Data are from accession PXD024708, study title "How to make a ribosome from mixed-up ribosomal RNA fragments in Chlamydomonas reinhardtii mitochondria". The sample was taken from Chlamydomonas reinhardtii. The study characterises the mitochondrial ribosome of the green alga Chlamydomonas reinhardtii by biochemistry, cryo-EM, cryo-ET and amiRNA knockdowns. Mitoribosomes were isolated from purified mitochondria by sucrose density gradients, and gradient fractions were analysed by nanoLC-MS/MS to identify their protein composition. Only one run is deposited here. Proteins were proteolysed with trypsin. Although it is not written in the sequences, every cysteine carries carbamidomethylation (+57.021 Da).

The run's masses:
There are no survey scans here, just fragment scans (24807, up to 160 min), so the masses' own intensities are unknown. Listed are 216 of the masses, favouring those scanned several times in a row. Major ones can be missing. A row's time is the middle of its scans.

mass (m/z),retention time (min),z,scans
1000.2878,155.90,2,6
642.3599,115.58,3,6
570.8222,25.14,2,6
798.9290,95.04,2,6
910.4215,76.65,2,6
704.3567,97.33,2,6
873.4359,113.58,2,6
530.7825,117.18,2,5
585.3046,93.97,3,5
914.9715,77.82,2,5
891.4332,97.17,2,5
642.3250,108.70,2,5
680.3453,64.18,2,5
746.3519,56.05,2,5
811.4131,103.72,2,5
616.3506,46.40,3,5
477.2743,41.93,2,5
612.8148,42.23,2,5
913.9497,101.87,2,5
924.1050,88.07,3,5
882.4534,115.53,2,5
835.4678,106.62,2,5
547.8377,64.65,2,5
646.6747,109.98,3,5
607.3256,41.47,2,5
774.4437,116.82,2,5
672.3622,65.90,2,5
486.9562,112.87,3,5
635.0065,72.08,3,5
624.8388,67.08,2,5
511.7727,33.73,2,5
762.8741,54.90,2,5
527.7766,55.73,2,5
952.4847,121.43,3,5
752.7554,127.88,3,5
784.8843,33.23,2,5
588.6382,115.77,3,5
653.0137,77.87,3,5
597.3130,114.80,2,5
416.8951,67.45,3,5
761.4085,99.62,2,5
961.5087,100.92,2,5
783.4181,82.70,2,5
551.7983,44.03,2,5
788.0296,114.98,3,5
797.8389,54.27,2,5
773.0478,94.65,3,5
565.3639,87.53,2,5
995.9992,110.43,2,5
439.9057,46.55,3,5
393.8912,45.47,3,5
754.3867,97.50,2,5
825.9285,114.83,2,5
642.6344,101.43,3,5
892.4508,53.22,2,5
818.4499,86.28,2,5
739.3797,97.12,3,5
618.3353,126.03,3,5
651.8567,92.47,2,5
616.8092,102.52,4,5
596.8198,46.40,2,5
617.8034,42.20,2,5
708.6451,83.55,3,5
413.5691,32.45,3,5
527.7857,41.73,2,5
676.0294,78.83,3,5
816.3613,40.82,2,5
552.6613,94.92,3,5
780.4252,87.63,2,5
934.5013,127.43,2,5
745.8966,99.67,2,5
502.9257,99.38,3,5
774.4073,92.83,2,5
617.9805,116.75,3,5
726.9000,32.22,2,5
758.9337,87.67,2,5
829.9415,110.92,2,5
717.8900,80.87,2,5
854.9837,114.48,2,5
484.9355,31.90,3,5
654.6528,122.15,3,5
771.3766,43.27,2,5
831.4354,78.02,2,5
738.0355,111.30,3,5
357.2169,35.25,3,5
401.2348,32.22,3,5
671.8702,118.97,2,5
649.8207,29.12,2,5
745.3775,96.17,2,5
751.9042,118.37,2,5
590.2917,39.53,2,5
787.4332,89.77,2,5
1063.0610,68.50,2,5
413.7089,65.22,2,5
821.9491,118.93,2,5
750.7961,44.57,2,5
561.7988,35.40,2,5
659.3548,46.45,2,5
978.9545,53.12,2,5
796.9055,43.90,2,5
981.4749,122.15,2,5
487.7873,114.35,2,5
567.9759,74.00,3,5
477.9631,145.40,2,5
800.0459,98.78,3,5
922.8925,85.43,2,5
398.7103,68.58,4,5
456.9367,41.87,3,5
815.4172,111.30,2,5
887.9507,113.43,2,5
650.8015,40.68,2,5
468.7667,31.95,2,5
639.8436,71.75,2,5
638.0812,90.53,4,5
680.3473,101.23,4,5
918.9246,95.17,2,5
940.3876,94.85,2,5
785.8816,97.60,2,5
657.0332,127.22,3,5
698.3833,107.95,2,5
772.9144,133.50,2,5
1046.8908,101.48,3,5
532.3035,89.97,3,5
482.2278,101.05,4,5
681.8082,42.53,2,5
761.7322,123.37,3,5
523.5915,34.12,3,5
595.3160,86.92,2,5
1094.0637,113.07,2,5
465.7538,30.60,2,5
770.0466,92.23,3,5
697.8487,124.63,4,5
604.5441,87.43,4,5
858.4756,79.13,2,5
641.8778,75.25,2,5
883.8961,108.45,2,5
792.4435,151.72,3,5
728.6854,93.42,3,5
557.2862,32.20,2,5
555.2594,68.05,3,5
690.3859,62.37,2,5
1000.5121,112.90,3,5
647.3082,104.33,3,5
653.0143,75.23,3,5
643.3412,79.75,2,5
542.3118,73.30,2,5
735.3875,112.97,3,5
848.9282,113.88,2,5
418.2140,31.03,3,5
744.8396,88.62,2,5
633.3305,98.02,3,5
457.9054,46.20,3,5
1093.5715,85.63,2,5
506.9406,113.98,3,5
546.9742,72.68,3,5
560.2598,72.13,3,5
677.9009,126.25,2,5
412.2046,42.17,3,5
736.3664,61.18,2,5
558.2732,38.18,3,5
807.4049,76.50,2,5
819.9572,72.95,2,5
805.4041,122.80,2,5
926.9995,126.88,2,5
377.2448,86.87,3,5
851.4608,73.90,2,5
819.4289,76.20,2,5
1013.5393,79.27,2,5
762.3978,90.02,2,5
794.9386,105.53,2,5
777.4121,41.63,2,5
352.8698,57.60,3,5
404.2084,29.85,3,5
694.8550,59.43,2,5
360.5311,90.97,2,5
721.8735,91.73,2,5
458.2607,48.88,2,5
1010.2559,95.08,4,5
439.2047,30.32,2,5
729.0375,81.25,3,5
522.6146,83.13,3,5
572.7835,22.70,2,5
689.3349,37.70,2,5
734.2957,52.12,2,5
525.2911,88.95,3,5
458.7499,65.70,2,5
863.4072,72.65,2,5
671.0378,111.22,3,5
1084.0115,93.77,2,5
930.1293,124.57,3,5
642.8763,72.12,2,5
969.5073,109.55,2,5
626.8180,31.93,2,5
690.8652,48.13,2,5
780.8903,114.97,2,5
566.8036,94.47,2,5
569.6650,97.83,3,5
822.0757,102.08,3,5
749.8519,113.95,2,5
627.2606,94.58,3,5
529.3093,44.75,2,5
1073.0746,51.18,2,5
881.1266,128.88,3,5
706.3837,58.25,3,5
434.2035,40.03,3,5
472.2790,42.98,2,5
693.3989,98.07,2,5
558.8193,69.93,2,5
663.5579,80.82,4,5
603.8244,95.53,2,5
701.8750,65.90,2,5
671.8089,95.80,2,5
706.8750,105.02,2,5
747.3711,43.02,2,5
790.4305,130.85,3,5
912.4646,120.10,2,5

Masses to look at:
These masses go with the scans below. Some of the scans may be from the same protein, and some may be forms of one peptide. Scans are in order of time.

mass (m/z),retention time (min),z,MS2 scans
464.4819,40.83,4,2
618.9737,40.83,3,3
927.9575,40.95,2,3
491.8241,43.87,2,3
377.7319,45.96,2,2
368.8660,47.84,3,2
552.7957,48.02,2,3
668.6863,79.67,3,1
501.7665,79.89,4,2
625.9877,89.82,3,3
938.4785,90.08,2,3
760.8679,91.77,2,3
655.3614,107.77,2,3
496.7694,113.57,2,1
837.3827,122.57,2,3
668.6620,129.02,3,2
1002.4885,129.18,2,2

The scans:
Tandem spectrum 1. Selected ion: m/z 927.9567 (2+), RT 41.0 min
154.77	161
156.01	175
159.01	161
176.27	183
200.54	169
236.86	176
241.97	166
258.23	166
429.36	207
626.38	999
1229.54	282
Top candidate: SNKDDGAAAAAAADPTRPR
How sure: 60%
Source protein: Uncharacterized protein (CHLRE_17g721800v5, A0A2K3CQD9), if the peptide is right
Fragment matches: 626.38 y5, 1229.54 b14

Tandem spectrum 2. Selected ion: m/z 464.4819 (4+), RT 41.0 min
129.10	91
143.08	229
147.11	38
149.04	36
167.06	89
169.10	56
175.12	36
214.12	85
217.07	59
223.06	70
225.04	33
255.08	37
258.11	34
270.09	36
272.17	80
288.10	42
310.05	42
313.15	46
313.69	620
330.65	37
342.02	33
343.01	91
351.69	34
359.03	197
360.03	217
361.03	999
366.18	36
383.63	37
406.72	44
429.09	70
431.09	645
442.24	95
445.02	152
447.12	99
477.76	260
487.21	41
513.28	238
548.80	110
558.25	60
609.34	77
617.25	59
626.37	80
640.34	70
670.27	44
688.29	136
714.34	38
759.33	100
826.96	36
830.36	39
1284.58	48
Top candidate: SNKDDGAAAAAAADPTRPR
How sure: 99%
Source protein: Uncharacterized protein (CHLRE_17g721800v5, A0A2K3CQD9)
Fragment matches: 175.12 y1, 214.12 AAA internal, 258.11 AAD internal, 272.17 y2, 313.15 b3-NH3, 313.69 y5++, 406.72 y7++, 442.24 y8++, 477.76 y9++, 513.28 y10++, 548.80 y11++, 609.34 y5-NH3, 617.25 b6, 626.37 y5, 688.29 b7, 759.33 b8, 830.36 b9

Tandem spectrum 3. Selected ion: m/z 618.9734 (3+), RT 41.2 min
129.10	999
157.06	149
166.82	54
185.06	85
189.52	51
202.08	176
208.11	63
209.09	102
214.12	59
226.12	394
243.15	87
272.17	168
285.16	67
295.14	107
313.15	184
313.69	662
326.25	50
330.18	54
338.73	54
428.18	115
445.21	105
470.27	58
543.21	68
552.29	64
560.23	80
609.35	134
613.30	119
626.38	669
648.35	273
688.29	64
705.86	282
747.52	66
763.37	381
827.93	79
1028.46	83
The same neutral mass as scan 2, in a different charge state and at about the same time. Shared peaks include that scan's b7, y2, y5 and y5++.
Top candidate: SNKDDGAAAAAAADPTRPR
How sure: 90%
Source protein: Uncharacterized protein (CHLRE_17g721800v5, A0A2K3CQD9)
Fragment matches: 185.06 b2-NH3, 202.08 b2, 214.12 AAA internal, 243.15 NK internal, 272.17 y2, 285.16 AAAA internal, 313.15 b3-NH3, 313.69 y5++, 330.18 b3, 428.18 b4-NH3, 445.21 b4, 543.21 b5-NH3, 560.23 b5, 609.35 y5-NH3, 613.30 precursor-NH3+++, 626.38 y5, 648.35 y14++, 688.29 b7, 705.86 y15++, 763.37 y16++

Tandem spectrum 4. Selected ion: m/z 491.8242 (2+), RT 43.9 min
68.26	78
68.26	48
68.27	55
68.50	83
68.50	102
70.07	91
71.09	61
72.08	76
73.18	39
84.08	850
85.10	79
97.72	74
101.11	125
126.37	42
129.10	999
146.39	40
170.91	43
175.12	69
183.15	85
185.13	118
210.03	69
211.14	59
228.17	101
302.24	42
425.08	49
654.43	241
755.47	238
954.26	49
Top candidate: KVTPAVVIR
How sure: 90%
Source protein: Uncharacterized protein (CHLRE_04g211800v5, A8J9W0)
Fragment matches: 70.07 P immonium, 72.08 V immonium, 84.08 K-NH3 immonium, 101.11 a1, 175.12 y1, 211.14 b2-NH3, 228.17 b2, 654.43 y6, 755.47 y7

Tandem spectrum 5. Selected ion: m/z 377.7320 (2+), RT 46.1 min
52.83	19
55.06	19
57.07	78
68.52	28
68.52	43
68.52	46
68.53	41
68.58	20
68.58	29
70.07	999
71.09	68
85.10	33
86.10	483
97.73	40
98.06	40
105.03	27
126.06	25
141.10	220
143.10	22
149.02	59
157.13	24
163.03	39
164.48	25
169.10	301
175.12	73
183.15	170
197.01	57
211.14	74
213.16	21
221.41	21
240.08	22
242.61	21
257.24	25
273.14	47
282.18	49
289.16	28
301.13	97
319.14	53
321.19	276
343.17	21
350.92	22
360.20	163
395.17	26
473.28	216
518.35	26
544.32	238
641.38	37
Top candidate: LPAIANR
How sure: 90%
Source protein: Uncharacterized protein (CHLRE_17g721800v5, A0A2K3CQD9)
Fragment matches: 70.07 P immonium, 86.10 L/I immonium, 141.10 PA-CO internal, 169.10 PA internal, 175.12 y1, 183.15 a2, 211.14 b2, 282.18 b3, 289.16 y2, 321.19 y6++, 343.17 y3-NH3, 360.20 y3, 473.28 y4, 544.32 y5, 641.38 y6

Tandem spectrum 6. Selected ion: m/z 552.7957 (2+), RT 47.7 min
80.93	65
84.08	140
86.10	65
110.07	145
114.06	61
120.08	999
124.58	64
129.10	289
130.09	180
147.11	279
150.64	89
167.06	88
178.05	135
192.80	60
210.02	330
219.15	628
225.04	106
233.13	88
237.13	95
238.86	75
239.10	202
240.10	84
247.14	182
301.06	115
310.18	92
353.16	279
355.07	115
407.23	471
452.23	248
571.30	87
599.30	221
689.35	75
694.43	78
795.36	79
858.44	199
Top candidate: VFSQHVPYK
How sure: 99%
Source protein: Uncharacterized protein (CHLRE_17g721800v5, A0A2K3CQD9)
Fragment matches: 84.08 K-NH3 immonium, 110.07 H immonium, 120.08 F immonium, 129.10 y1-H2O, 130.09 y1-NH3, 147.11 y1, 219.15 a2, 237.13 HV internal, 247.14 b2, 310.18 y2, 353.16 SQH internal, 407.23 y3, 452.23 SQHV internal, 571.30 a5, 599.30 b5, 858.44 y7

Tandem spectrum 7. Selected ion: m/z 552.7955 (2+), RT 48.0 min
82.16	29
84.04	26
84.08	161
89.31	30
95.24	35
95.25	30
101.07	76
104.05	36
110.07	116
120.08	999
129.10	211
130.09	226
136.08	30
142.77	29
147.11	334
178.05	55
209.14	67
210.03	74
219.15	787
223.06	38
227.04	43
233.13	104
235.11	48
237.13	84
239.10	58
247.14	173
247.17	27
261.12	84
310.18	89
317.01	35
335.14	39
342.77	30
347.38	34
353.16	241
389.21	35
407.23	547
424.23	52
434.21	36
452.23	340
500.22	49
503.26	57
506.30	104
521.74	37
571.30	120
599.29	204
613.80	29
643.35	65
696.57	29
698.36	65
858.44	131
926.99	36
The same precursor as scan 6 and at about the same time. Recurring here: that scan's b2, b5, y1, y2, y3 and y7.
Top candidate: VFSQHVPYK
How sure: 99%
Source protein: Uncharacterized protein (CHLRE_17g721800v5, A0A2K3CQD9)
Fragment matches: 84.04 Q-NH3 immonium, 84.08 K-NH3 immonium, 101.07 Q immonium, 110.07 H immonium, 120.08 F immonium, 129.10 y1-H2O, 130.09 y1-NH3, 136.08 Y immonium, 147.11 y1, 209.14 HV-CO internal, 219.15 a2, 233.13 PY-CO internal, 235.11 FS internal, 237.13 HV internal, 247.14 b2, 261.12 PY internal, 310.18 y2, 335.14 SQH-H2O internal, 353.16 SQH internal, 407.23 y3, 452.23 SQHV internal, 503.26 y8++, 506.30 y4, 571.30 a5, 599.29 b5, 643.35 y5, 698.36 b6, 858.44 y7

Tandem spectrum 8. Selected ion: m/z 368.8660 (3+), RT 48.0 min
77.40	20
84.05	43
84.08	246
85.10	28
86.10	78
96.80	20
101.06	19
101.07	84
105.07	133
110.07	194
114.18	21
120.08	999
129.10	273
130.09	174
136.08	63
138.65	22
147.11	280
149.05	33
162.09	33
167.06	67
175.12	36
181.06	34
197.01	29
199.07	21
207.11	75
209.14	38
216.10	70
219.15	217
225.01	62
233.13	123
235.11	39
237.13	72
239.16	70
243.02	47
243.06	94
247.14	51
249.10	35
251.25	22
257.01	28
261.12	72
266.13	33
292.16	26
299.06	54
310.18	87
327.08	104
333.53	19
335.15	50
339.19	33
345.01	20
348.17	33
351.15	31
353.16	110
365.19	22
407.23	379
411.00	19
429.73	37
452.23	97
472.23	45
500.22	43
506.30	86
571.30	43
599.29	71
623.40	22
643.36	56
Same neutral mass as scan 7, in a different charge state and at about the same time. The peaks in common include that scan's b2, b5, y1, y2, y3, y4 and y5.
Top candidate: VFSQHVPYK
How sure: 99%
Source protein: Uncharacterized protein (CHLRE_17g721800v5, A0A2K3CQD9)
Fragment matches: 84.05 Q-NH3 immonium, 84.08 K-NH3 immonium, 101.07 Q immonium, 110.07 H immonium, 120.08 F immonium, 129.10 y1-H2O, 130.09 y1-NH3, 136.08 Y immonium, 147.11 y1, 207.11 FS-CO internal, 209.14 HV-CO internal, 216.10 SQ internal, 219.15 a2, 233.13 PY-CO internal, 235.11 FS internal, 237.13 HV internal, 247.14 b2, 261.12 PY internal, 266.13 QH internal, 292.16 y2-H2O, 310.18 y2, 335.15 SQH-H2O internal, 353.16 SQH internal, 365.19 QHV internal, 407.23 y3, 429.73 y7++, 452.23 SQHV internal, 500.22 FSQH internal, 506.30 y4, 571.30 a5, 599.29 b5, 643.36 y5

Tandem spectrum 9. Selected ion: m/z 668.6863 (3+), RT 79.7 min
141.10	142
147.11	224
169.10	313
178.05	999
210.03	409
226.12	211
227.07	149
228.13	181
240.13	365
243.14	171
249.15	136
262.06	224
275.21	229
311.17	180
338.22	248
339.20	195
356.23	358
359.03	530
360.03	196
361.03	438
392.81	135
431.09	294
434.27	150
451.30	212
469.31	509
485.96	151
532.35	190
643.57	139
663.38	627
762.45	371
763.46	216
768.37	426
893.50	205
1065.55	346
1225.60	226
Top candidate: LNKLPAAACGDMVMASVKK
How sure: 99%
Source protein: Uncharacterized protein (CHLRE_04g211800v5, A8J9W0)
Fragment matches: 141.10 PA-CO internal, 147.11 y1, 169.10 PA internal, 228.13 b2, 240.13 PAA internal, 243.14 NK internal, 275.21 y2, 311.17 PAAA internal, 338.22 b3-H2O, 339.20 b3-NH3, 356.23 b3, 451.30 b4-H2O, 469.31 b4, 532.35 y5, 663.38 y6, 762.45 y7, 768.37 y15++, 893.50 y8, 1065.55 y10, 1225.60 y11

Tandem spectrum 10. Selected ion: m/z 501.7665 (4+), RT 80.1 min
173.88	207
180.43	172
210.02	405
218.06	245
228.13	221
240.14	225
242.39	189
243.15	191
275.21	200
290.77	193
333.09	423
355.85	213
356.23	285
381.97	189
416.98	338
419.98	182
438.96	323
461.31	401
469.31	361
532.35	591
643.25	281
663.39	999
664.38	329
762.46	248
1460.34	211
Same neutral mass as scan 9, at another charge and at about the same time. Shared peaks include that scan's b2, b3, b4, y2, y5, y6 and y7.
Top candidate: LNKLPAAACGDMVMASVKK
How sure: 90%
Source protein: Uncharacterized protein (CHLRE_04g211800v5, A8J9W0)
Fragment matches: 218.06 CG internal, 228.13 b2, 240.14 PAA internal, 243.15 NK internal, 275.21 y2, 333.09 CGD internal, 356.23 b3, 461.31 y4, 469.31 b4, 532.35 y5, 663.39 y6, 762.46 y7

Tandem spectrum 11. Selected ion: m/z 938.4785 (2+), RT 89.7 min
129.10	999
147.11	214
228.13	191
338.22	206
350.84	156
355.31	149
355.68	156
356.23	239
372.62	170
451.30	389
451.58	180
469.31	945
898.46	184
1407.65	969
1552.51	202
Relative to scan 10, this peptide measures about 128.09 Da lighter. Shared peaks include scan 10's b2, b3 and b4. Shifted by that mass: that scan's y2 to 147.11 (y1 here).
Top candidate: LNKLPAAACGDMVMASVK
How sure: 60%
Source protein: Uncharacterized protein (CHLRE_04g211800v5, A8J9W0), if the peptide is right
Fragment matches: 129.10 y1-H2O, 147.11 y1, 228.13 b2, 338.22 b3-H2O, 356.23 b3, 451.30 b4-H2O, 469.31 b4, 1407.65 y14

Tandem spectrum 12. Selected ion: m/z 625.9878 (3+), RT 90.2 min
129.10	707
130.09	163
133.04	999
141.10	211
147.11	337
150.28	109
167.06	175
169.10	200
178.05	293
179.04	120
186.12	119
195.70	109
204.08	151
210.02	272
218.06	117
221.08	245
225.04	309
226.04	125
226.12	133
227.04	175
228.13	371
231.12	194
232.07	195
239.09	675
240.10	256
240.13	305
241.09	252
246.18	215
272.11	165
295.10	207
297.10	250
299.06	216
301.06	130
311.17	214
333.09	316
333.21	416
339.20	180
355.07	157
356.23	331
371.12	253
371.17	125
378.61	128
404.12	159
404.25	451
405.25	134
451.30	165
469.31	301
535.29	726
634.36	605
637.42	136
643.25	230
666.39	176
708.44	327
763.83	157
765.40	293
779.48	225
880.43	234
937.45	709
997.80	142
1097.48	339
Compared with scan 10, the neutral mass is about 128.10 Da lighter. Shared peaks include scan 10's b2, b3 and b4. Moved by the same mass: scan 10's y2 to 147.11 (y1 here), y4 to 333.21 (y3 here), y5 to 404.25 (y4 here), y6 to 535.29 (y5 here), y7 to 634.36 (y6 here).
Top candidate: LNKLPAAACGDMVMASVK
How sure: 99%
Source protein: Uncharacterized protein (CHLRE_04g211800v5, A8J9W0)
Fragment matches: 129.10 y1-H2O, 130.09 y1-NH3, 133.04 C(cam) immonium, 147.11 y1, 228.13 b2, 240.13 PAA internal, 246.18 y2, 311.17 PAAA internal, 333.09 CGD internal, 333.21 y3, 339.20 b3-NH3, 356.23 b3, 404.12 ACGD internal, 404.25 y4, 451.30 b4-H2O, 469.31 b4, 535.29 y5, 634.36 y6, 708.44 b7, 765.40 y7, 779.48 b8, 880.43 y8, 937.45 y9, 1097.48 y10

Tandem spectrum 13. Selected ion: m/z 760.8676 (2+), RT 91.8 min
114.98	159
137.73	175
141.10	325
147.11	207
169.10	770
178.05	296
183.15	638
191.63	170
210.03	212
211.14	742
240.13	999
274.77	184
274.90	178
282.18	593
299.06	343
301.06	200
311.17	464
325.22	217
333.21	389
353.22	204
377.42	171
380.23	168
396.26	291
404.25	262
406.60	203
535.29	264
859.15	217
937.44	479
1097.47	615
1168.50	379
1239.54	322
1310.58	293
Against scan 12, the neutral mass is about 355.22 Da lighter. Recurring here: that scan's y1, y3, y4, y5, y9 and y10. Moved by the same mass: that scan's b7 to 353.22 (b4 here).
Top candidate: LPAAACGDMVMASVK
How sure: 99%
Source protein: Uncharacterized protein (CHLRE_04g211800v5, A8J9W0)
Fragment matches: 141.10 PA-CO internal, 147.11 y1, 169.10 PA internal, 183.15 a2, 211.14 b2, 240.13 PAA internal, 282.18 b3, 311.17 PAAA internal, 325.22 a4, 333.21 y3, 353.22 b4, 404.25 y4, 535.29 y5, 937.44 y9, 1097.47 y10, 1168.50 y11, 1239.54 y12, 1310.58 y13

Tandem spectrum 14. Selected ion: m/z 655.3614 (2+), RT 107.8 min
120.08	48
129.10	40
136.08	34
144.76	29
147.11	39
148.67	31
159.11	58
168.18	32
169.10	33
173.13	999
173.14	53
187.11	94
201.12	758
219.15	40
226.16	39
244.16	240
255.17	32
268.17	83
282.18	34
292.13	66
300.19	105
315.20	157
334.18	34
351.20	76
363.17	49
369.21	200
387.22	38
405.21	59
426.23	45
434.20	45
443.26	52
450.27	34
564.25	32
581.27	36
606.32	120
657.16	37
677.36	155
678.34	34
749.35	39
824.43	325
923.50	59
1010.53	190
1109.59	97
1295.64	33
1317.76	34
Top candidate: SIVSVFAYQAPK
How sure: 99%
Source protein: Uncharacterized protein (CHLRE_17g721800v5, A0A2K3CQD9)
Fragment matches: 120.08 F immonium, 129.10 y1-H2O, 136.08 Y immonium, 147.11 y1, 159.11 VS-CO internal, 169.10 AP internal, 173.13 a2, 187.11 VS internal, 201.12 b2, 226.16 y2-H2O, 244.16 y2, 282.18 b3-H2O, 292.13 YQ internal, 300.19 b3, 315.20 y3, 334.18 SVF internal, 363.17 AYQ internal, 369.21 b4-H2O, 387.22 b4, 405.21 SVFA internal, 426.23 y4-NH3, 434.20 AYQA internal, 443.26 y4, 606.32 y5, 677.36 y6, 824.43 y7, 923.50 y8, 1010.53 y9, 1109.59 y10

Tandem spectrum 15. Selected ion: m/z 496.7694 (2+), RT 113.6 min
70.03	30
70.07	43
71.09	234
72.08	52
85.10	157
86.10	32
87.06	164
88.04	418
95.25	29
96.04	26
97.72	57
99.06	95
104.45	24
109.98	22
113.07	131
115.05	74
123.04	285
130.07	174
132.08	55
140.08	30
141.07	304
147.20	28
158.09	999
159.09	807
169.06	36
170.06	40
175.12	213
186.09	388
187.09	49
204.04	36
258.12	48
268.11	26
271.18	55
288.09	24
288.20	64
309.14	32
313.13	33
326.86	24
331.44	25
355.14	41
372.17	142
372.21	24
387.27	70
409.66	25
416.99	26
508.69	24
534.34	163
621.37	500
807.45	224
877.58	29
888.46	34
Top candidate: NAWSFVLR
How sure: 99%
Source protein: Uncharacterized protein (CHLRE_17g721800v5, A0A2K3CQD9)
Fragment matches: 72.08 V immonium, 86.10 L/I immonium, 87.06 a1, 158.09 a2, 159.09 W immonium, 169.06 b2-NH3, 175.12 y1, 186.09 b2, 258.12 AW internal, 271.18 y2-NH3, 288.20 y2, 355.14 b3-NH3, 372.17 b3, 387.27 y3, 534.34 y4, 621.37 y5, 807.45 y6

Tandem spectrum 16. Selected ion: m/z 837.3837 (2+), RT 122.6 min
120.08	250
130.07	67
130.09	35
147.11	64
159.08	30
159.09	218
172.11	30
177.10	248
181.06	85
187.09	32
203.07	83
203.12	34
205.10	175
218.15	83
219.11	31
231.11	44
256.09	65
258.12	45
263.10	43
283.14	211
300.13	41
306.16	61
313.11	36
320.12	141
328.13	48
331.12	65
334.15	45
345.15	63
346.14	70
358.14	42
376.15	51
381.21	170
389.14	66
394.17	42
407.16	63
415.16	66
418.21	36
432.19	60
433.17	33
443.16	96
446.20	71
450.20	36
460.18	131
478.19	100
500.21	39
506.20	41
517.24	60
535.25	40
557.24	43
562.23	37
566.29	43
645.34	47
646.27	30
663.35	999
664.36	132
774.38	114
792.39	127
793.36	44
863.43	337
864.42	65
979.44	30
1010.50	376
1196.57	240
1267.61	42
Top candidate: GFDSAWFAEPGQYAK
How sure: 99%
Source protein: Uncharacterized protein (CHLRE_17g721800v5, A0A2K3CQD9)
Fragment matches: 120.08 F immonium, 130.09 y1-NH3, 147.11 y1, 159.08 SA internal, 159.09 W immonium, 177.10 a2, 187.09 b2-H2O, 203.07 DS internal, 205.10 b2, 218.15 y2, 219.11 FA internal, 258.12 AW internal, 263.10 FD internal, 283.14 PGQ internal, 306.16 WF-CO internal, 320.12 b3, 334.15 WF internal, 345.15 SAW internal, 381.21 y3, 389.14 b4-H2O, 407.16 b4, 446.20 PGQY internal, 450.20 a5, 460.18 b5-H2O, 478.19 b5, 517.24 PGQYA internal, 566.29 y5, 663.35 y6, 774.38 y7-H2O, 792.39 y7, 863.43 y8, 1010.50 y9, 1196.57 y10, 1267.61 y11

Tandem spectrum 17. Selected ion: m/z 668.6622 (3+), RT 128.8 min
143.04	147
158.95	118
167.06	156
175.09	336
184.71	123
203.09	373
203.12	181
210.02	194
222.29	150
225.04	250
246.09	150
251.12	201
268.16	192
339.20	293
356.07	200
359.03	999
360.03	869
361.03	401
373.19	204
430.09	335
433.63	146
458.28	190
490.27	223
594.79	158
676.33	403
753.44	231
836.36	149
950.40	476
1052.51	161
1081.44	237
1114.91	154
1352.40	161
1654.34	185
Top candidate: MALGLPVAAVMNCADNTGAK
How sure: 90%
Source protein: Uncharacterized protein (CHLRE_04g211800v5, A8J9W0)
Fragment matches: 175.09 a2, 203.09 b2, 339.20 PVAA internal, 373.19 b4, 490.27 y5, 676.33 y7, 753.44 b8, 836.36 y8, 950.40 y9, 1081.44 y10

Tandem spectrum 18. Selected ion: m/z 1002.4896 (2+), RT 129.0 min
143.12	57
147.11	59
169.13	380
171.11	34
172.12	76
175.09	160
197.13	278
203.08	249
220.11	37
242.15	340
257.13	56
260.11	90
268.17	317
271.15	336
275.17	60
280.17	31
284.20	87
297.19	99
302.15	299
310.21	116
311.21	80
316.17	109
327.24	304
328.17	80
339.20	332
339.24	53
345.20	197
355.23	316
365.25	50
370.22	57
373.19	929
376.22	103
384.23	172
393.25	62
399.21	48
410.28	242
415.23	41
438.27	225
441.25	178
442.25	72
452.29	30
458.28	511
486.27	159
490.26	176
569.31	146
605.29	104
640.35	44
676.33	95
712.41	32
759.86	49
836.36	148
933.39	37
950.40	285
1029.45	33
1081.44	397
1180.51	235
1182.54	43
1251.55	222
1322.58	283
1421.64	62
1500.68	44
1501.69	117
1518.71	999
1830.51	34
Same neutral mass as scan 17, at another charge and at about the same time. The peaks in common include scan 17's b2, b4, y5, y7, y8, y9 and y10.
Top candidate: MALGLPVAAVMNCADNTGAK
How sure: 99%
Source protein: Uncharacterized protein (CHLRE_04g211800v5, A8J9W0)
Fragment matches: 143.12 LG-CO internal, 147.11 y1, 169.13 PV-CO internal, 171.11 LG internal, 175.09 a2, 197.13 PV internal, 203.08 b2, 242.15 ALG internal, 268.17 GLP internal, 275.17 y3, 284.20 LGL internal, 302.15 AVM internal, 310.21 LPV internal, 316.17 b3, 339.20 PVAA internal, 345.20 a4, 355.23 ALGL internal, 373.19 b4, 376.22 y4, 438.27 PVAAV internal, 458.28 a5, 486.27 b5, 490.26 y5, 569.31 PVAAVM internal, 605.29 y6, 676.33 y7, 759.86 y15++, 836.36 y8, 950.40 y9, 1081.44 y10, 1180.51 y11, 1251.55 y12, 1322.58 y13, 1500.68 y15-H2O, 1501.69 y15-NH3, 1518.71 y15

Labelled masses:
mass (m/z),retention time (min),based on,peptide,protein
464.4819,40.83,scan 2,SNKDDGAAAAAAADPTRPR,Uncharacterized protein (A0A2K3CQD9)
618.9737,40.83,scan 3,SNKDDGAAAAAAADPTRPR,Uncharacterized protein (A0A2K3CQD9)
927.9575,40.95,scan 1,SNKDDGAAAAAAADPTRPR (uncertain),"Uncharacterized protein (A0A2K3CQD9), if the peptide is right"
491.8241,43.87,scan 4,KVTPAVVIR,Uncharacterized protein (A8J9W0)
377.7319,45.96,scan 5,LPAIANR,Uncharacterized protein (A0A2K3CQD9)
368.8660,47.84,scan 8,VFSQHVPYK,Uncharacterized protein (A0A2K3CQD9)
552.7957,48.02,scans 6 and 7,VFSQHVPYK,Uncharacterized protein (A0A2K3CQD9)
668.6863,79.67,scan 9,LNKLPAAACGDMVMASVKK,Uncharacterized protein (A8J9W0)
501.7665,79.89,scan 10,LNKLPAAACGDMVMASVKK,Uncharacterized protein (A8J9W0)
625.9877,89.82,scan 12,LNKLPAAACGDMVMASVK,Uncharacterized protein (A8J9W0)
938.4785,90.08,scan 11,LNKLPAAACGDMVMASVK (uncertain),"Uncharacterized protein (A8J9W0), if the peptide is right"
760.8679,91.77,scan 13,LPAAACGDMVMASVK,Uncharacterized protein (A8J9W0)
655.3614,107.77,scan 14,SIVSVFAYQAPK,Uncharacterized protein (A0A2K3CQD9)
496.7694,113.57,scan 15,NAWSFVLR,Uncharacterized protein (A0A2K3CQD9)
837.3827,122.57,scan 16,GFDSAWFAEPGQYAK,Uncharacterized protein (A0A2K3CQD9)
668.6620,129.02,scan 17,MALGLPVAAVMNCADNTGAK,Uncharacterized protein (A8J9W0)
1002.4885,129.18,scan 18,MALGLPVAAVMNCADNTGAK,Uncharacterized protein (A8J9W0)

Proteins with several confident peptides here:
- Scans 2, 3, 5, 6, 7, 8, 14, 15 and 16: 6 peptides of Uncharacterized protein (CHLRE_17g721800v5, A0A2K3CQD9). These scans cover residues 6-12, 18-32, 43-50, 58-76 and 99-119 of its 162 residues. Scan 1 may belong here too.
- Scans 4, 9, 10, 12, 13, 17 and 18: 5 peptides of Uncharacterized protein (CHLRE_04g211800v5, A8J9W0). These scans cover residues 16-35, 49-67 and 75-83 of its 140 residues. Scan 11 may belong here too.